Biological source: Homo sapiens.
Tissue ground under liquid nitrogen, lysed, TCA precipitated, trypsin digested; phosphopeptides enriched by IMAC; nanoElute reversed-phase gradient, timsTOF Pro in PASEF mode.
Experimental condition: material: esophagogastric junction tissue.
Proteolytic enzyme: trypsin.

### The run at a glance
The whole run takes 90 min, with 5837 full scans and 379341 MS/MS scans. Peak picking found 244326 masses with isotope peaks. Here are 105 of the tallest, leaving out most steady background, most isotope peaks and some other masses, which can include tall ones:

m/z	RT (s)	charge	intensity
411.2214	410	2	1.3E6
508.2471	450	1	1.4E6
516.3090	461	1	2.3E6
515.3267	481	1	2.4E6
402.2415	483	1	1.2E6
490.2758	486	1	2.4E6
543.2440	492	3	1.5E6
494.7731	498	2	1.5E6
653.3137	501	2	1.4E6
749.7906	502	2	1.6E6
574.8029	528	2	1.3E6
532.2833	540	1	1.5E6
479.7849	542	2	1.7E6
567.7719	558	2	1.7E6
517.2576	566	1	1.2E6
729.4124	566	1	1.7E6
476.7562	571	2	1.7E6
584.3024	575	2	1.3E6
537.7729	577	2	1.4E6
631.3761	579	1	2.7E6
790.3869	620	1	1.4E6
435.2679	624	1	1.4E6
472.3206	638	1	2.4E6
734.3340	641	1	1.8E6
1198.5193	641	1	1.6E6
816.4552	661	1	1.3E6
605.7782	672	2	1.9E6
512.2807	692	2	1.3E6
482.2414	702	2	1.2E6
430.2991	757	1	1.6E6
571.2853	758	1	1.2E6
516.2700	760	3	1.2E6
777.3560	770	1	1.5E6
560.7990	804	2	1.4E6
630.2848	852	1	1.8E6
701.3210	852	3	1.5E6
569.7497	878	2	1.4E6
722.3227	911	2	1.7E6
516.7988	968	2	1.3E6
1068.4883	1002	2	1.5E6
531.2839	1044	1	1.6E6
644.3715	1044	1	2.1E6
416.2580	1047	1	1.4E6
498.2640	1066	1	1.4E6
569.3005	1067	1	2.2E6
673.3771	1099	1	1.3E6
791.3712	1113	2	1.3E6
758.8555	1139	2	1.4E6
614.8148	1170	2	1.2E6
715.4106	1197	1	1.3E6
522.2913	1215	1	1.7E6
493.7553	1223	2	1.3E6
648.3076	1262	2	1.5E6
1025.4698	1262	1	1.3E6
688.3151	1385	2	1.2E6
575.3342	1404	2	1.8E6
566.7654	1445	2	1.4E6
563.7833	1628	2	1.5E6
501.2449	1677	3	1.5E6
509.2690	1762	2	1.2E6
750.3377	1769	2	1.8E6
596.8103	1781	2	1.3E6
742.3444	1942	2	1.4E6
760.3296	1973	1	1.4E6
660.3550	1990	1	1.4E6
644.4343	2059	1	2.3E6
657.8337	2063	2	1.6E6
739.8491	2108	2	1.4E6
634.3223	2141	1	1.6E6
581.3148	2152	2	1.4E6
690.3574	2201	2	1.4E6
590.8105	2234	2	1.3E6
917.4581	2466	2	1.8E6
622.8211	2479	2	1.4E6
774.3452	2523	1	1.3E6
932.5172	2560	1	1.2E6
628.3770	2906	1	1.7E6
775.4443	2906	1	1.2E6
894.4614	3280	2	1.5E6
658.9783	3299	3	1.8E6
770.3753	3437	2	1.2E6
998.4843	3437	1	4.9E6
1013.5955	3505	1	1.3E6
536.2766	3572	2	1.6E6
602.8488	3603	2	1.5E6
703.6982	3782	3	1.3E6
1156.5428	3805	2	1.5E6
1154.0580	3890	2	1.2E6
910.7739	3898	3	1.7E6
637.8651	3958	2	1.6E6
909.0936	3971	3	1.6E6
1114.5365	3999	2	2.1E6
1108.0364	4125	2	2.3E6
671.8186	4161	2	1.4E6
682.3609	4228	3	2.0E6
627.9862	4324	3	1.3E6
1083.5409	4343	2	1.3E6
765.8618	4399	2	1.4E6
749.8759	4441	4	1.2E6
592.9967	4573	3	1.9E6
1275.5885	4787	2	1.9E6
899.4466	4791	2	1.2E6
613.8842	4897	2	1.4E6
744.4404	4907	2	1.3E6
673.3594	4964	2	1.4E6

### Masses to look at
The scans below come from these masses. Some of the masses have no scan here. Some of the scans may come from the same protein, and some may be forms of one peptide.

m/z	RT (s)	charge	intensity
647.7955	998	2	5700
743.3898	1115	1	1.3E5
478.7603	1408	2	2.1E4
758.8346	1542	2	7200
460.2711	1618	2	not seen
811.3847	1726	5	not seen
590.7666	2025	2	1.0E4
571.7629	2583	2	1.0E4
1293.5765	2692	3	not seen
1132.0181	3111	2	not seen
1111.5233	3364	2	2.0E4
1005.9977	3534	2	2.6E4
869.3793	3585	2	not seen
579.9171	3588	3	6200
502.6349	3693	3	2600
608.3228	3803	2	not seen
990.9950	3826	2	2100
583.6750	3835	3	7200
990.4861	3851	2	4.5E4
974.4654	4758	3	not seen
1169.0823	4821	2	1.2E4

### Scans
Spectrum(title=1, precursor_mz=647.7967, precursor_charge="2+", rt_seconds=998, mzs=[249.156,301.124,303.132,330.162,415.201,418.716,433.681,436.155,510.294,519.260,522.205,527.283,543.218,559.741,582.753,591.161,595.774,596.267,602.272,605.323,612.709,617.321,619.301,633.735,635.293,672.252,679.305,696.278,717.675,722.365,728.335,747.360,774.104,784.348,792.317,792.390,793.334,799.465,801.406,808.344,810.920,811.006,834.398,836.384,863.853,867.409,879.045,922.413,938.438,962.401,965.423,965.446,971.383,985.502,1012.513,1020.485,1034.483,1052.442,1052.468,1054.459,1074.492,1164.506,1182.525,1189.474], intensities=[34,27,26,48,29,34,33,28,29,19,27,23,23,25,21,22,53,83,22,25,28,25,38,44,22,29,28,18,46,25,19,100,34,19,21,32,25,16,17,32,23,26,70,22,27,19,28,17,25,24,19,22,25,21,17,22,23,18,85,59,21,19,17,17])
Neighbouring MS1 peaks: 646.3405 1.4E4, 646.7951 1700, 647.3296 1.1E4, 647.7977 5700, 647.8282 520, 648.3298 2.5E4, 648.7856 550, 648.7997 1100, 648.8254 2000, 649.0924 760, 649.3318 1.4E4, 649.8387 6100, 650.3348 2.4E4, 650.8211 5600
Candidate sequences: {"IESMSQDTEVR": "near certain, 99%"}
Labelled peaks:
y5 619.30
y6 747.36
y7 834.40
y8 965.45
y9 1052.47
b3 330.16
y5-NH3 602.27
y10-NH3 1164.51
y10-NH3^2 582.75

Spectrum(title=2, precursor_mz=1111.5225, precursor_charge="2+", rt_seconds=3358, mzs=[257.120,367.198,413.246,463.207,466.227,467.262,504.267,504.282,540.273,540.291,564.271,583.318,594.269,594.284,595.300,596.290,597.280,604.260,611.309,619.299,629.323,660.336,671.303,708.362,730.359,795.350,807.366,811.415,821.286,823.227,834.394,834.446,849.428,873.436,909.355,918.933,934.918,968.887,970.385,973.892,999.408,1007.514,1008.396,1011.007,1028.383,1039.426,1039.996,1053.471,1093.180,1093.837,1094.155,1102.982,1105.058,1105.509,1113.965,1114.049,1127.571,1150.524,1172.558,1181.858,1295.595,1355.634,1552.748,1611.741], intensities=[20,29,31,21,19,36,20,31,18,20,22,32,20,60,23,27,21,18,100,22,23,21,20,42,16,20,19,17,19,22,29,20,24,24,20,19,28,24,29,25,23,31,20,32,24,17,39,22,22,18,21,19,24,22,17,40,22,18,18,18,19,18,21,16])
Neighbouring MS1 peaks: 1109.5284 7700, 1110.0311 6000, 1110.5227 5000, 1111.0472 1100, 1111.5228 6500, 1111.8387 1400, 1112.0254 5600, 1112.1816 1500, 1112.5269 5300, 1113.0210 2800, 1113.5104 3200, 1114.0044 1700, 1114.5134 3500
Candidate sequences: {"GSPLNAAPYGIESMSQDTEVR": "very likely, 90%"}
Labelled peaks:
y4 504.28
y5 619.30
y7 834.39
y14 1611.74
b6 540.27
b7 611.31
b8 708.36
b7-NH3 594.28
a7 583.32

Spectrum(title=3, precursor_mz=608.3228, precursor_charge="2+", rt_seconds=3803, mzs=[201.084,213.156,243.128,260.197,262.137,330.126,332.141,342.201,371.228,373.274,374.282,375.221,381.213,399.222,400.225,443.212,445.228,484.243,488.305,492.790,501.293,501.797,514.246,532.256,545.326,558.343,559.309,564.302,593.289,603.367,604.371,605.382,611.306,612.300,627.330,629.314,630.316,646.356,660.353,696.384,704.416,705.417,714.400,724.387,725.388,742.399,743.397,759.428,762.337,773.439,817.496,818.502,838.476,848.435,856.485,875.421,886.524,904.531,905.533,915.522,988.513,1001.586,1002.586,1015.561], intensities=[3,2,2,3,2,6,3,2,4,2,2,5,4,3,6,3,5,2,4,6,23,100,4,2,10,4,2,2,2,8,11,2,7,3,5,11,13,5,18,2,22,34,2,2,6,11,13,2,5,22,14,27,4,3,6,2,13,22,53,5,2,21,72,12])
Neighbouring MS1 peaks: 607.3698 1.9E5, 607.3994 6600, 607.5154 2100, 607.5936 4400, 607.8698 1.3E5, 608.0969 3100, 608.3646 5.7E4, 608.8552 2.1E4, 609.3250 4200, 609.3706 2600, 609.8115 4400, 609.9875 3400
Candidate sequences: {"AEELLDGILDK": "very likely, 90%"}
Labelled peaks:
y2 262.14
y3 375.22
y4 488.31
y5 545.33
y6 660.35
y7 773.44
y8 886.52
y9 1015.56
b2 201.08
b3 330.13
b4 443.21
y10-NH3^2 564.30

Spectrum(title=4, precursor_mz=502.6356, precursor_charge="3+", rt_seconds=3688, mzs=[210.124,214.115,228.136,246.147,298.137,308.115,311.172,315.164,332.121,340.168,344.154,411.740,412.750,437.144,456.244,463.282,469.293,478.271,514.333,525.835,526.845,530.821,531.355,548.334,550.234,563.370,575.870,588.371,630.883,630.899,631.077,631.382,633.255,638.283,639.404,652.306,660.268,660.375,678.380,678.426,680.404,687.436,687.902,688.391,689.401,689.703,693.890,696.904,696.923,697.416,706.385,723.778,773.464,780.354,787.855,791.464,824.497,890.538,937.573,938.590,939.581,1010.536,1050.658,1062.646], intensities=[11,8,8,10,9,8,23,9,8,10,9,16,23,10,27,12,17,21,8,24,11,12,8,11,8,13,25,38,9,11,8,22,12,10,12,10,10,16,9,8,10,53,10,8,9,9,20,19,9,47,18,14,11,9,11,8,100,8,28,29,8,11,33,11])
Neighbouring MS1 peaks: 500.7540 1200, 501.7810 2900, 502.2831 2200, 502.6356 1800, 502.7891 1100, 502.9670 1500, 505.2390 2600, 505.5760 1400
Candidate sequences: {"LDQVIIHVGALSLK": "near certain, 99%"}
Labelled peaks:
y5 531.36
y6 588.37
y7 687.44
y8 824.50
y8^2 412.75
y9 937.57
y9^2 469.29
y10 1050.66
y10^2 525.84
y12^2 639.40
y13^2 696.92
b4 456.24
b13^2 680.40
y5-NH3 514.33
y12-NH3^2 630.88
y13-H2O^2 687.90
y13-NH3^2 688.39
internal-QV 228.14

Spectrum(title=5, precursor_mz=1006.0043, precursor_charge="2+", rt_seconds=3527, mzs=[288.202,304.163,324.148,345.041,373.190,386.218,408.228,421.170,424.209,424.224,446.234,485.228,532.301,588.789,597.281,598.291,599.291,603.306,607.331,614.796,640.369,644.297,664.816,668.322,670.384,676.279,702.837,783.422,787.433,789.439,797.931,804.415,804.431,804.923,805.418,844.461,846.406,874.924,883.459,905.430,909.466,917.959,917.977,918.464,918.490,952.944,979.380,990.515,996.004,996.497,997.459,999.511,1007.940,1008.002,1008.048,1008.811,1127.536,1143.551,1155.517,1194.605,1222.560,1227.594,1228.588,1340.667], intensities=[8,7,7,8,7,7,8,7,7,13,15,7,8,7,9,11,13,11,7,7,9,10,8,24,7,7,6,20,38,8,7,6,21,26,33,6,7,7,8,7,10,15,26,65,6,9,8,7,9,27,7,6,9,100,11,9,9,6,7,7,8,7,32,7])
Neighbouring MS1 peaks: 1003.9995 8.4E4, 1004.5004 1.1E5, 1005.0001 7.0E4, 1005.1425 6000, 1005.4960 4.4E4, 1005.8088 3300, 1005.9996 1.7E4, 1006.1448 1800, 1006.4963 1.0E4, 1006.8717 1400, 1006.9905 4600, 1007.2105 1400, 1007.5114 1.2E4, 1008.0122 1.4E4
Candidate sequences: none found

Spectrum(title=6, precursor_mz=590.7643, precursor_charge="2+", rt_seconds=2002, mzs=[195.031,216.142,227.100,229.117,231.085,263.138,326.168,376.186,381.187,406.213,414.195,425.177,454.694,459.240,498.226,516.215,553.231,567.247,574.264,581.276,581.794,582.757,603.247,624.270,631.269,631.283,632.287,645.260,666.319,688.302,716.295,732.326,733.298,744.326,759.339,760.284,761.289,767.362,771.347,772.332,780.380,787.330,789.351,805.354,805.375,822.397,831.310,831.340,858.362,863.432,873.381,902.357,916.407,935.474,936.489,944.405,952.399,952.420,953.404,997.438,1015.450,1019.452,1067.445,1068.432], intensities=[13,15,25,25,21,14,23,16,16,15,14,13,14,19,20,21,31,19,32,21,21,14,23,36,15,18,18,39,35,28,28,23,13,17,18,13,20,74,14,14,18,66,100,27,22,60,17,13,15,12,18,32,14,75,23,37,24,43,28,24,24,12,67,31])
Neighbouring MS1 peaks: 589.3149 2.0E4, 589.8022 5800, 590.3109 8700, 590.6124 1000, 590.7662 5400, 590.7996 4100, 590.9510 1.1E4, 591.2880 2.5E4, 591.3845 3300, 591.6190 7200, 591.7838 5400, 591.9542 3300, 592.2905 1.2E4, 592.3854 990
Candidate sequences: {"IDYGTGHEAAF": "near certain, 99%"}
Labelled peaks:
y5 574.26
y6 631.28
y7 732.33
y8 789.35
y9 952.42
y10 1067.45
b2 229.12
b7 744.33
b8 873.38
b9 944.41
b10 1015.45
y8-H2O 771.35
b10-H2O 997.44
internal-TGHE 425.18

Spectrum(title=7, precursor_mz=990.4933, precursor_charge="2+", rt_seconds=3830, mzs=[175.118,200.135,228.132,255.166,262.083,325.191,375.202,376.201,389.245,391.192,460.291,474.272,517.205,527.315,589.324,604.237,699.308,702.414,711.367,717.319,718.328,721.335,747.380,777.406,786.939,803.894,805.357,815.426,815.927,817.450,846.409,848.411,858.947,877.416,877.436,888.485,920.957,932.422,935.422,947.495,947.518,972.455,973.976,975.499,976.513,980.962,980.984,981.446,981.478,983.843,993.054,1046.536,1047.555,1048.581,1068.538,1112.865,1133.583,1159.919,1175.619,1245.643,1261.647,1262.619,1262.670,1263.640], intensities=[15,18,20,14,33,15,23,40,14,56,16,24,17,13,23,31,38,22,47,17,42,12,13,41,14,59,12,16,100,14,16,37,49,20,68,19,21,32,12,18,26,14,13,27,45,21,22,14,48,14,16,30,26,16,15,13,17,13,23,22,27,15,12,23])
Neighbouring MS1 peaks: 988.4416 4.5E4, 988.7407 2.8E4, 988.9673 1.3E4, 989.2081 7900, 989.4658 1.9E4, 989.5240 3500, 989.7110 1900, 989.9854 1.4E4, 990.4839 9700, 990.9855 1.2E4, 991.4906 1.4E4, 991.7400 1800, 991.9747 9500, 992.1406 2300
Candidate sequences: {"NIFVNGTTGEGLSLSVSER": "very likely, 90%"}
Labelled peaks:
y1 175.12
y3 391.19
y7 777.41
y9 947.52
y11 1133.58
b2 228.13
b3 375.20
b4 474.27
Probably mixed in: TC(cam)SPASLSQASADLEATLR, charge 2, m/z 989.48; its peaks: b2 262.08, b5 517.21, y5 589.32, b6 604.24, y6 702.41, b7 717.32

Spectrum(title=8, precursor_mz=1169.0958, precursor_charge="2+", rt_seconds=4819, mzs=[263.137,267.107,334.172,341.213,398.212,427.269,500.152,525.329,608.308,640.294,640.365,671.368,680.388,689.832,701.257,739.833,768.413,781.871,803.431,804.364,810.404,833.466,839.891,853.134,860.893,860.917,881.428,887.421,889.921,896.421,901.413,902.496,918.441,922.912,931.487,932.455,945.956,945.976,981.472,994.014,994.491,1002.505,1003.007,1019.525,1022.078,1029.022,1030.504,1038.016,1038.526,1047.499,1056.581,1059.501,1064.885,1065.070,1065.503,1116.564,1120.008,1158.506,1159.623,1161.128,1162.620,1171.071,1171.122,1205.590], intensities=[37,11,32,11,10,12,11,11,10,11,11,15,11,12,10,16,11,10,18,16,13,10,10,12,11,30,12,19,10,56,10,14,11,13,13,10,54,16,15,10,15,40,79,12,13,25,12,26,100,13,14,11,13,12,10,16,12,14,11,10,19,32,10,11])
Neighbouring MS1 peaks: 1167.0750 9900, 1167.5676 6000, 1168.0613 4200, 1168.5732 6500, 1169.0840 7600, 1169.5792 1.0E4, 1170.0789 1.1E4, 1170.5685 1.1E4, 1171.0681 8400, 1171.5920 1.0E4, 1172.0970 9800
Candidate sequences: {"ESQELAQHAAEIGADGIAVIAPF": "likely, 65%"}
Labelled peaks:
y2 263.14
y3 334.17
y9 902.50
b10 1065.50
b16^2 804.36
b17^2 860.92
b18^2 896.42
b19^2 945.96
b20^2 1002.51
b21^2 1038.02
b6-H2O 640.29
b10-H2O 1047.50
b18-H2O^2 887.42
b21-H2O^2 1029.02
internal-GIAV 341.21
b20^2 13C 1003.01

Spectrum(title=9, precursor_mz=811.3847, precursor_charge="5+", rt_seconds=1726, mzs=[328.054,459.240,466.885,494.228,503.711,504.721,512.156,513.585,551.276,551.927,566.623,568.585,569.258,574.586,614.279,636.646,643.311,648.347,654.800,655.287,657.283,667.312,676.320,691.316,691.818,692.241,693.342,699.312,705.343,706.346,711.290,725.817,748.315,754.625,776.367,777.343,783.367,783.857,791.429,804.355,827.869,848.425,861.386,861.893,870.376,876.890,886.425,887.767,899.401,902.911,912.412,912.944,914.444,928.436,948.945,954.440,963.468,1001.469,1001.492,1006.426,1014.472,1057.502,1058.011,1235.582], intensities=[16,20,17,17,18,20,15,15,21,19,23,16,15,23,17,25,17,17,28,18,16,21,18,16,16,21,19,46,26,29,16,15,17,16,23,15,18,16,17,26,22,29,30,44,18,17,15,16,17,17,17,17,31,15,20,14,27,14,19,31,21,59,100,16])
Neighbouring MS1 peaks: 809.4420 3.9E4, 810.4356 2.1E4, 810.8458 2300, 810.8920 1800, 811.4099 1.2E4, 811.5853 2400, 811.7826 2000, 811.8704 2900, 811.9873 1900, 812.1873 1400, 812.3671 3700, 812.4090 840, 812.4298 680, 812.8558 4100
Candidate sequences: {"DFHGHHHHPPPTPASSTVSTTEDTEHLVYNHTTRPL": "very likely, 90%"}
Labelled peaks:
y14^2 848.43
y15^2 912.94
y16^2 963.47
y18^2 1057.50
y18^3 705.34
b12^2 699.31
b14^2 783.37
b17^3 614.28
b19^3 676.32
y22-H2O^2 1235.58
b16-H2O^2 861.39
b16-H2O^2 13C 861.89
y18^2 13C 1058.01

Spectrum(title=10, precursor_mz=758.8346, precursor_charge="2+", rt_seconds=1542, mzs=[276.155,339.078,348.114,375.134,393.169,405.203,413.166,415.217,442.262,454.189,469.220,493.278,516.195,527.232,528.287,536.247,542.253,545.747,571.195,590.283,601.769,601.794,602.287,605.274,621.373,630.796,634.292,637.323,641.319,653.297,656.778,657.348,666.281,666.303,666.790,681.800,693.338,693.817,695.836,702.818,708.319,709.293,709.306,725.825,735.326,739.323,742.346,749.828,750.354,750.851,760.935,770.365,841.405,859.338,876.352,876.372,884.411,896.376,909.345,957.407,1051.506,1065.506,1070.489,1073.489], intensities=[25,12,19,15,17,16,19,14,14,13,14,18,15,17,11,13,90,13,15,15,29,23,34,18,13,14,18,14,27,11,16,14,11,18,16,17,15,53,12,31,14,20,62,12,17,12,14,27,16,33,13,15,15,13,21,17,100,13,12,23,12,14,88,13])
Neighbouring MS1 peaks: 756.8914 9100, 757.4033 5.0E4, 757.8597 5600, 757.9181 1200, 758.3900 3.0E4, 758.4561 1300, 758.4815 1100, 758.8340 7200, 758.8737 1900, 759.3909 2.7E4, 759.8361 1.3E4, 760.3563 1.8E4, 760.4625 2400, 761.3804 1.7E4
Candidate sequences: {"VSEMWNEVHEEK": "near certain, 99%"}
Labelled peaks:
y2 276.16
y3 405.20
y4 542.25
y5 641.32
y6 770.37
y7 884.41
y8 1070.49
y11^2 709.31
b7 876.35
y8-NH3^2 527.23
y10-H2O^2 656.78
b7-NH3 859.34
b8-H2O 957.41
precursor-H2O^2 749.83

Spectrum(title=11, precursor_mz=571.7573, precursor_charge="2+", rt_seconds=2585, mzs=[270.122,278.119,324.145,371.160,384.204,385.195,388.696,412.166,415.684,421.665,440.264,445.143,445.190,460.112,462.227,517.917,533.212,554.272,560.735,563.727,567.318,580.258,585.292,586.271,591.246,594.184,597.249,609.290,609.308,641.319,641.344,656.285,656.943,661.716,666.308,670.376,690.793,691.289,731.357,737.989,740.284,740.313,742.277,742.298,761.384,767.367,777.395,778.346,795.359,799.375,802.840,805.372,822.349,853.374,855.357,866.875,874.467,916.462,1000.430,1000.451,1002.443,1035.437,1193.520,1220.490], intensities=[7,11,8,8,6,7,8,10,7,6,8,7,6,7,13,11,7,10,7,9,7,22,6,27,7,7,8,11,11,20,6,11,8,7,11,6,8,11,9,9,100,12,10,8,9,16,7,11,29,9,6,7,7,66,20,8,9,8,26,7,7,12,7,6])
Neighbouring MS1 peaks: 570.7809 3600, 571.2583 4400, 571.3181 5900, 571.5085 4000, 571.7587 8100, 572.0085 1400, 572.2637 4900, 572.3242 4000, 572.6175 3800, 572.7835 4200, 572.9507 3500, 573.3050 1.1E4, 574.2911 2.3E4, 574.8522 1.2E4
Candidate sequences: {"AAFLC(cam)C(cam)LC(cam)K": "near certain, 99%"}
Labelled peaks:
y4 580.26
y5 740.28
y6 853.37
y7 1000.45
internal-C(cam)C(cam)LC(cam) 594.18

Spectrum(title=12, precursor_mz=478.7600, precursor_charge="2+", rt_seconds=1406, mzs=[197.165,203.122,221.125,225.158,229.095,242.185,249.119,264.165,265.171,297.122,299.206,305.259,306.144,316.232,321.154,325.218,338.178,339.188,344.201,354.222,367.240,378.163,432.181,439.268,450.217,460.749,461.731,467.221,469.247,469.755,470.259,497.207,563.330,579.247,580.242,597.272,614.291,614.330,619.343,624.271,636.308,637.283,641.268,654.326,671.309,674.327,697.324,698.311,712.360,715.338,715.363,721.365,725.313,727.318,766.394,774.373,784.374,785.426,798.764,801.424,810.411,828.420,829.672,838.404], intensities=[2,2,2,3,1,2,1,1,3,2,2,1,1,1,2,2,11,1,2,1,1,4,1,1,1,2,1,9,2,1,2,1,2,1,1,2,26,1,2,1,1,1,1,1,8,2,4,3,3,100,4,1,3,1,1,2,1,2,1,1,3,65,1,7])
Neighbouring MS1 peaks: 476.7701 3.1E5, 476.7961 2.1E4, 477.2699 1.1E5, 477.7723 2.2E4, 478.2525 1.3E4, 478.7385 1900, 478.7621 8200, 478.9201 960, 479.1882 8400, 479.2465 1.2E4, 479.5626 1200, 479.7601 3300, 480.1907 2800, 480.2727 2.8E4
Candidate sequences: {"KLTFEYR": "near certain, 99%"}
Labelled peaks:
y2 338.18
y3 467.22
y4 614.29
y5 715.34
y6 828.42
b2 242.19
b5 619.34
y2-NH3 321.15
y5-H2O 697.32
y5-NH3 698.31
y6-H2O 810.41
b2-NH3 225.16
b3-H2O 325.22
precursor-H2O^2 469.76
internal-TFE 378.16

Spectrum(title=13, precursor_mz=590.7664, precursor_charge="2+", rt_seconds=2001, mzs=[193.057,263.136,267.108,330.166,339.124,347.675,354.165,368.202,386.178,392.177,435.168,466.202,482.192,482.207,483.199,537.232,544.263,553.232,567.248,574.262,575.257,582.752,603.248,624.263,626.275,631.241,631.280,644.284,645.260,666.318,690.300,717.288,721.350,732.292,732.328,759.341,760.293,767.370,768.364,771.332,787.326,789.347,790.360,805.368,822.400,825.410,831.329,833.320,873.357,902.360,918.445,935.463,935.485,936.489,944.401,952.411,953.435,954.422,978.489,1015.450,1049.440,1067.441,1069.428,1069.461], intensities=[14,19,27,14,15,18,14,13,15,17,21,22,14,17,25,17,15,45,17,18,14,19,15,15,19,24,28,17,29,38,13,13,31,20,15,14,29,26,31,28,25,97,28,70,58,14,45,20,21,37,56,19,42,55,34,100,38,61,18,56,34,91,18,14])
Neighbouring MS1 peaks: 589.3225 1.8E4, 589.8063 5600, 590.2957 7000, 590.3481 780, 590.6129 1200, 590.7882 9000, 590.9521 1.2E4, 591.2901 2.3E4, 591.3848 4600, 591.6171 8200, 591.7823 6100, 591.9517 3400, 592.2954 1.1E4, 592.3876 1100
The same precursor as scan 6 and at about the same time. Recurring here: scan 6's b9, b10, y5, y6, y7, y8, y9 and y10.
Candidate sequences: {"IDYGTGHEAAF": "near certain, 99%"}
Labelled peaks:
y5 574.26
y6 631.28
y7 732.33
y8 789.35
y9 952.41
y10 1067.44
b3 392.18
b8 873.36
b9 944.40
b10 1015.45
y8-H2O 771.33
y8-H2O^2 386.18
y10-H2O 1049.44

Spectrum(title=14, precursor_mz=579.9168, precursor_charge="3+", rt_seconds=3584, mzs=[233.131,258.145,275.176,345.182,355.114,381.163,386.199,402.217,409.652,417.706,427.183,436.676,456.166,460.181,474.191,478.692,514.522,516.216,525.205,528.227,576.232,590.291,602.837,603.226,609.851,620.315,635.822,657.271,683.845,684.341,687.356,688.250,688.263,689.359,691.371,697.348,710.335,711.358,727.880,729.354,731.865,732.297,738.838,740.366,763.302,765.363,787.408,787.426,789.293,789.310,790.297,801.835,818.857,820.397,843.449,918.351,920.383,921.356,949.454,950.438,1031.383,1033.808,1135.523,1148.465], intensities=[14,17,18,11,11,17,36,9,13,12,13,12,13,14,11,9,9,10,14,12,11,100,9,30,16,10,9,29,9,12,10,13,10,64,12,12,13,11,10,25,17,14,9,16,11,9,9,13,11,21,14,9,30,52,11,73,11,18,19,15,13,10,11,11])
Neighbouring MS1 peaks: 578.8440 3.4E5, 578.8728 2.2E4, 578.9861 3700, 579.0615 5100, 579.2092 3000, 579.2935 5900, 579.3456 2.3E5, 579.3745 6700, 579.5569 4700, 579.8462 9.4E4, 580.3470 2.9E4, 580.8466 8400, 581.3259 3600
Candidate sequences: {"TC(cam)GHFWEMVWEQK": "near certain, 99%"}
Labelled peaks:
y2 275.18
y4 590.29
y5 689.36
y5^2 345.18
y6 820.40
y7 949.45
y8 1135.52
y10^2 710.34
y11^2 738.84
y12^2 818.86
b4 456.17
b5 603.23
b6 789.31
b7 918.35
b8^2 525.21
b9 1148.47
b11^2 732.30
y2-NH3 258.15
y3-H2O 386.20
b8-H2O 1031.38

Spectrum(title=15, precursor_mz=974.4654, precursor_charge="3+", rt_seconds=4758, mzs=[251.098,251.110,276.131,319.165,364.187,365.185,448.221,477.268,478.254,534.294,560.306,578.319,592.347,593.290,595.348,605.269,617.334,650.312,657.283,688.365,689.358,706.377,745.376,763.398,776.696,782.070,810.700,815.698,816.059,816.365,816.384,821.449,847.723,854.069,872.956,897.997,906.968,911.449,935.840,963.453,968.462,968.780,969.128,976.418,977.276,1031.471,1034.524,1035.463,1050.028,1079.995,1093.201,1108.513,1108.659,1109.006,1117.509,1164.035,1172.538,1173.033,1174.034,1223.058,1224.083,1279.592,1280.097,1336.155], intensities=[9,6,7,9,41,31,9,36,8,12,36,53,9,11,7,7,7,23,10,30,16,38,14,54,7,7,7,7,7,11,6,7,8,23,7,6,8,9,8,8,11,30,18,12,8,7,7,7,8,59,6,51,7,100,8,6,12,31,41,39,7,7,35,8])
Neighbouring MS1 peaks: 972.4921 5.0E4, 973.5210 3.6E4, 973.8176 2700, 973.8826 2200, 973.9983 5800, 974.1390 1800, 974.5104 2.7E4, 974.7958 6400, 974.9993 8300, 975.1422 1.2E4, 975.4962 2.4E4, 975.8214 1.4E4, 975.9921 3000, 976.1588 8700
Candidate sequences: {"SYILTQGPLPNTC(cam)GHFWEMVWEQK": "very likely, 90%"}
Labelled peaks:
y5 689.36
y16^2 1031.47
y17^2 1080.00
y18^2 1108.51
y19^2 1172.54
y20^2 1223.06
y21^2 1279.59
y22^2 1336.16
b2 251.10
b3 364.19
b4 477.27
b5 578.32
b6 706.38
b7 763.40
y8-H2O 1117.51
y19-NH3^2 1164.04
b5-H2O 560.31
b6-H2O 688.37
b7-H2O 745.38
precursor-H2O^3 968.46
precursor-NH3^3 968.78
y18^2 13C 1109.01
y19^2 13C 1173.03

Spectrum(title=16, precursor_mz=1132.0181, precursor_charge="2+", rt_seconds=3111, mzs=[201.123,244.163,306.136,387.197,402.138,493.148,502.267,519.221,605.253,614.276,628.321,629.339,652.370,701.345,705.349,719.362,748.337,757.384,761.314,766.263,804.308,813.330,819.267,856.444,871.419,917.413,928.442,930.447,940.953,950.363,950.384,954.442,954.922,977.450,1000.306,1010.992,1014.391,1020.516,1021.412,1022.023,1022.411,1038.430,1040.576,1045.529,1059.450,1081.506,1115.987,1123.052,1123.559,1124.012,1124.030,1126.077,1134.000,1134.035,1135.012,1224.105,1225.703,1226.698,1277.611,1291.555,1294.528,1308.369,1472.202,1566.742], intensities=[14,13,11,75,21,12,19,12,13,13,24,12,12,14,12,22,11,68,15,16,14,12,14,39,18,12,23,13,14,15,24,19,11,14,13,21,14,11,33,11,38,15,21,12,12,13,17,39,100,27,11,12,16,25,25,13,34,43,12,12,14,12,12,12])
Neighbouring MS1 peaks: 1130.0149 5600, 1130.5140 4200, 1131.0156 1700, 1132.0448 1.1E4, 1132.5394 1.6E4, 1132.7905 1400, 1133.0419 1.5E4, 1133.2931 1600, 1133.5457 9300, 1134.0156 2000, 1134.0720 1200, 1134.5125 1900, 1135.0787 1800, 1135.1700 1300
Candidate sequences: {"AC(cam)C(cam)TTQNC(cam)NLALVELQPDR": "very likely, 90%"}
Labelled peaks:
y3 387.20
y6 757.38
y7 856.44
y9 1040.58
b4 493.15
b7-NH3 819.27

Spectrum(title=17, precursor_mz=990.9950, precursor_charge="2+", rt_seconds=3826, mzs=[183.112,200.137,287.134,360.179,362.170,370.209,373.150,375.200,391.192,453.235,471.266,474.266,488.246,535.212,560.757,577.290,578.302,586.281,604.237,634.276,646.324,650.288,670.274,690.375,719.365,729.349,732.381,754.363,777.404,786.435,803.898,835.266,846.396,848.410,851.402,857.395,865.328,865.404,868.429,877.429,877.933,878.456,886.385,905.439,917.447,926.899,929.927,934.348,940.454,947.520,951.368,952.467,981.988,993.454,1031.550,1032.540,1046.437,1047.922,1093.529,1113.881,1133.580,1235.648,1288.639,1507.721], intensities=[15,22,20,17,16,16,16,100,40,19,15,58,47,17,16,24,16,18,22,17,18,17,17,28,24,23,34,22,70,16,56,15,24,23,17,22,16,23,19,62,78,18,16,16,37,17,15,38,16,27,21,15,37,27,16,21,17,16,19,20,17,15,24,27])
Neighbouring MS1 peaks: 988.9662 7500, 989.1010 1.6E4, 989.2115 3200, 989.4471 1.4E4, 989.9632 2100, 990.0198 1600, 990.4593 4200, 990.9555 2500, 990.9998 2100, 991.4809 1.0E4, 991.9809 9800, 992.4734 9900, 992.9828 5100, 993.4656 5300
Relative to scan 7, the neutral mass is about 1.00 Da heavier. The peaks in common include that scan's b3, b4, y3, y7, y9 and y11.
Candidate sequences: {"NIFVN(deam)GTTGEGLSLSVSER": "very likely, 95%"}
Labelled peaks:
y3 391.19
y5 577.29
y6 690.38
y7 777.40
y9 947.52
y11 1133.58
y15 1507.72
y15^2 754.36
y16^2 803.90
y17^2 877.43
b3 375.20
b4 474.27
b6 646.32
b8 848.41
b9 905.44
y2-NH3 287.13
y17-H2O^2 868.43
b7-H2O 729.35
a2 200.14
precursor-H2O^2 981.99
internal-FVN(deam) 362.17
y17^2 13C 877.93

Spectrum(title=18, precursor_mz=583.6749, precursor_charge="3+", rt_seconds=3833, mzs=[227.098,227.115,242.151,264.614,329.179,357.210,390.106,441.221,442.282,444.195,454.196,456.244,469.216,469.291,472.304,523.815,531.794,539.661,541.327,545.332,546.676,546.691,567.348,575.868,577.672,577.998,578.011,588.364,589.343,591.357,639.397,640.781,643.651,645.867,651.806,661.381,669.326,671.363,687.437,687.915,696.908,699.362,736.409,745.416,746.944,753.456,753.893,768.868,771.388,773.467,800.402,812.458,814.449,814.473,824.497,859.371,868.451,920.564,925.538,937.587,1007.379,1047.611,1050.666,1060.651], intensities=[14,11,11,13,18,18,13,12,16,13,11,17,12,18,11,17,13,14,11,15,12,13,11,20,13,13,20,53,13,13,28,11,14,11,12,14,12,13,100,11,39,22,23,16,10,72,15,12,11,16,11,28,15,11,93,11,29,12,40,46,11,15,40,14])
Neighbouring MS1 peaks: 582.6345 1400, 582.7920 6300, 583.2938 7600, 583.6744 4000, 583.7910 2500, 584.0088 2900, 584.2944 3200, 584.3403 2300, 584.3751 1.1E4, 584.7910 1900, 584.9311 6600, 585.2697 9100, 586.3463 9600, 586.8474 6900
Compared with scan 4, the neutral mass is about 243.12 Da heavier. Recurring here: that scan's y6, y7, y8, y9, y9^2, y10, y12^2 and y13^2. Moved by the same mass: that scan's b4 to 699.36 (b6 here).
Candidate sequences: {"DKLDQVIIHVGALSLK": "near certain, 99%"}
Labelled peaks:
y6 588.36
y7 687.44
y8 824.50
y9 937.59
y9^2 469.29
y10 1050.67
y12^2 639.40
y13^2 696.91
y14^2 753.46
y15^3 545.33
b3 357.21
b6 699.36
b7 812.46
b8 925.54
b9^2 531.79
b14^2 745.42
y9-NH3 920.56
y13-H2O^2 687.92
b2-NH3 227.10
b14-H2O^2 736.41
a6 671.36
precursor-H2O^3 577.67
precursor-NH3^3 578.01
internal-GALS 329.18
internal-LDQV 456.24

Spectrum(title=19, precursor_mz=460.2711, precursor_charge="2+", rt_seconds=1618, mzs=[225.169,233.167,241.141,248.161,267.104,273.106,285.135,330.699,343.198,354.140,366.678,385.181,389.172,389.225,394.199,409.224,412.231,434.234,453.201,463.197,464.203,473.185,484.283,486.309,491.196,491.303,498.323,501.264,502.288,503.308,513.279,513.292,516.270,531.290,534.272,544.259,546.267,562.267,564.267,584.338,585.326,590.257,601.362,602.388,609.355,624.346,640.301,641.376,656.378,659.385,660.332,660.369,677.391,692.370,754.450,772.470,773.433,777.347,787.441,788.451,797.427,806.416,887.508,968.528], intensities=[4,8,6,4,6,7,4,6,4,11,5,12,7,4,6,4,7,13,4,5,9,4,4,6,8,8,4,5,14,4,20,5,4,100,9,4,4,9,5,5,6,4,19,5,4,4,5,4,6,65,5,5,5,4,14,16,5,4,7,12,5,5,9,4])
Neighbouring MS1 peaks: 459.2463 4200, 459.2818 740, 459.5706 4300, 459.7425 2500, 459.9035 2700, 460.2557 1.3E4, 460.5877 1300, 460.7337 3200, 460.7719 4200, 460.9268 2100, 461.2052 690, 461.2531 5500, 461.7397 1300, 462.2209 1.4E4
Candidate sequences: {"FLKPWTK": "near certain, 99%"}
Labelled peaks:
y2 248.16
y3 434.23
y4 531.29
y5 659.39
y6 772.47
b4 486.31
b6 773.43
y4-H2O 513.28
y5-H2O 641.38
y6-H2O 754.45
a2 233.17
internal-KPW 412.23

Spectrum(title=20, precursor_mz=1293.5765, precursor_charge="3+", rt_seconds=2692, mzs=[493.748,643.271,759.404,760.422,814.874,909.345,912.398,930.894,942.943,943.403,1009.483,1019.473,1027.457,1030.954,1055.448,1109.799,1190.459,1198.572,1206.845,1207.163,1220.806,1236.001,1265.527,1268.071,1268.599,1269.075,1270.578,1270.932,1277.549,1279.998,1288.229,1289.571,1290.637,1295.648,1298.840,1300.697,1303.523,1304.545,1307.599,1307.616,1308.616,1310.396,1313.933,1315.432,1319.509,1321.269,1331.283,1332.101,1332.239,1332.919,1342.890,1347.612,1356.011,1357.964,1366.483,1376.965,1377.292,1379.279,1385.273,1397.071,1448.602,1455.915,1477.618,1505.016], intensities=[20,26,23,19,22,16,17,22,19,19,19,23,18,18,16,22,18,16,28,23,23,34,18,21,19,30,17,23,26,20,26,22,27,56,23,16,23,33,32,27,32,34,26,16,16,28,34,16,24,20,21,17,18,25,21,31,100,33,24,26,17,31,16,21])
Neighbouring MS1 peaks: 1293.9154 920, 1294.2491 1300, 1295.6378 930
Candidate sequences: {"C(cam)HESQGELSSAPEAPGTQEGPTC(cam)DGTPLPEPGTSELR": "toss-up, 60%"}
Labelled peaks:
y7 759.40
y15^2 814.87
y23^2 1198.57
y25-H2O^2 1289.57
b12-H2O 1265.53

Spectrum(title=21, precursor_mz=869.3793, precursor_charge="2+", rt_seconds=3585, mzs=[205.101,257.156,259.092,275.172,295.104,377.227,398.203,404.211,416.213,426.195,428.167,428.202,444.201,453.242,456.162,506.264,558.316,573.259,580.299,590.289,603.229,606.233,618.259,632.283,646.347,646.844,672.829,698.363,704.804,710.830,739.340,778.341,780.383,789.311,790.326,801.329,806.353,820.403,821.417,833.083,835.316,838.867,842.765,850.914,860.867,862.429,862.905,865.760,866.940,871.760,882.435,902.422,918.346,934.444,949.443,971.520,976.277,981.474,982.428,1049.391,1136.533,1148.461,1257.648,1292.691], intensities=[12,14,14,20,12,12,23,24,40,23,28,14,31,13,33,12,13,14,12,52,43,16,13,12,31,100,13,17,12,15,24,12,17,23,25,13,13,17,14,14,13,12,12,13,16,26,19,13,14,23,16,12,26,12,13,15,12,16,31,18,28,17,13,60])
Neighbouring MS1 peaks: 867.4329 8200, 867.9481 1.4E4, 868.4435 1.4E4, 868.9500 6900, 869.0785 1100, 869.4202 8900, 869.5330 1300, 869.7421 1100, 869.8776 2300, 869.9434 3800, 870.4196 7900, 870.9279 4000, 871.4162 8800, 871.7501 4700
The same neutral mass as scan 14, at another charge and at about the same time. The peaks in common include scan 14's b5, b6, b7, b9, y2, y4, y6 and y7.
Candidate sequences: {"TC(cam)GHFWEMVWEQK": "near certain, 99%"}
Labelled peaks:
y2 275.17
y3 404.21
y4 590.29
y6 820.40
y7 949.44
b4 456.16
b5 603.23
b6 789.31
b7 918.35
b8 1049.39
b9 1148.46
y4-NH3 573.26
a4 428.17
precursor-NH3^2 860.87

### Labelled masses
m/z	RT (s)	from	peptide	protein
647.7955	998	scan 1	IESMSQDTEVR	PTPN1
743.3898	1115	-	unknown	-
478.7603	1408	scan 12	KLTFEYR	PTPA
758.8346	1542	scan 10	VSEMWNEVHEEK	PTPA
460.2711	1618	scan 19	FLKPWTK	NPL
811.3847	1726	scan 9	DFHGHHHHPPPTPASSTVSTTEDTEHLVYNHTTRPL	SPINT1
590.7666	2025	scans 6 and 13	IDYGTGHEAAF	PTPA
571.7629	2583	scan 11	AAFLC(cam)C(cam)LC(cam)K	PTPA
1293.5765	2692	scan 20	C(cam)HESQGELSSAPEAPGTQEGPTC(cam)DGTPLPEPGTSELR (uncertain)	RNF40, if the peptide is right
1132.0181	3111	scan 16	AC(cam)C(cam)TTQNC(cam)NLALVELQPDR	SPINT1
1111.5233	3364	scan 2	GSPLNAAPYGIESMSQDTEVR	PTPN1
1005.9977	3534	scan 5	unknown	-
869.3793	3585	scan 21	TC(cam)GHFWEMVWEQK	PTPN1
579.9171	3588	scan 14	TC(cam)GHFWEMVWEQK	PTPN1
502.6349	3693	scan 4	LDQVIIHVGALSLK	NPL
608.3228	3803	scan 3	AEELLDGILDK	NPL
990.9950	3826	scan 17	NIFVN(deam)GTTGEGLSLSVSER	NPL
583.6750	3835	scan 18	DKLDQVIIHVGALSLK	NPL
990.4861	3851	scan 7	NIFVNGTTGEGLSLSVSER	NPL
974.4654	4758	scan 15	SYILTQGPLPNTC(cam)GHFWEMVWEQK	PTPN1
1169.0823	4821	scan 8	ESQELAQHAAEIGADGIAVIAPF (uncertain)	NPL, if the peptide is right

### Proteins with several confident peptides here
- Scans 1, 2, 14, 15 and 21: 4 peptides of Tyrosine-protein phosphatase non-receptor type 1 (PTPN1, P18031). These scans cover residues 80-103 and 351-371 of its 435 residues.
- Scans 3, 4, 7, 17, 18 and 19: 5 peptides of N-acetylneuraminate lyase (NPL, Q9BXD5). These scans cover residues 45-63, 76-91, 115-121 and 155-165 of its 320 residues. Scan 8 may belong here too.
- Scans 6, 10, 11, 12 and 13: 4 peptides of Serine/threonine-protein phosphatase 2A activator (PTPA, Q15257). These scans cover residues 63-81 and 184-203 of its 358 residues.
- Scans 9 and 16: 2 peptides of Kunitz-type protease inhibitor 1 (SPINT1, O43278). These scans cover residues 90-108 and 494-529 of its 529 residues.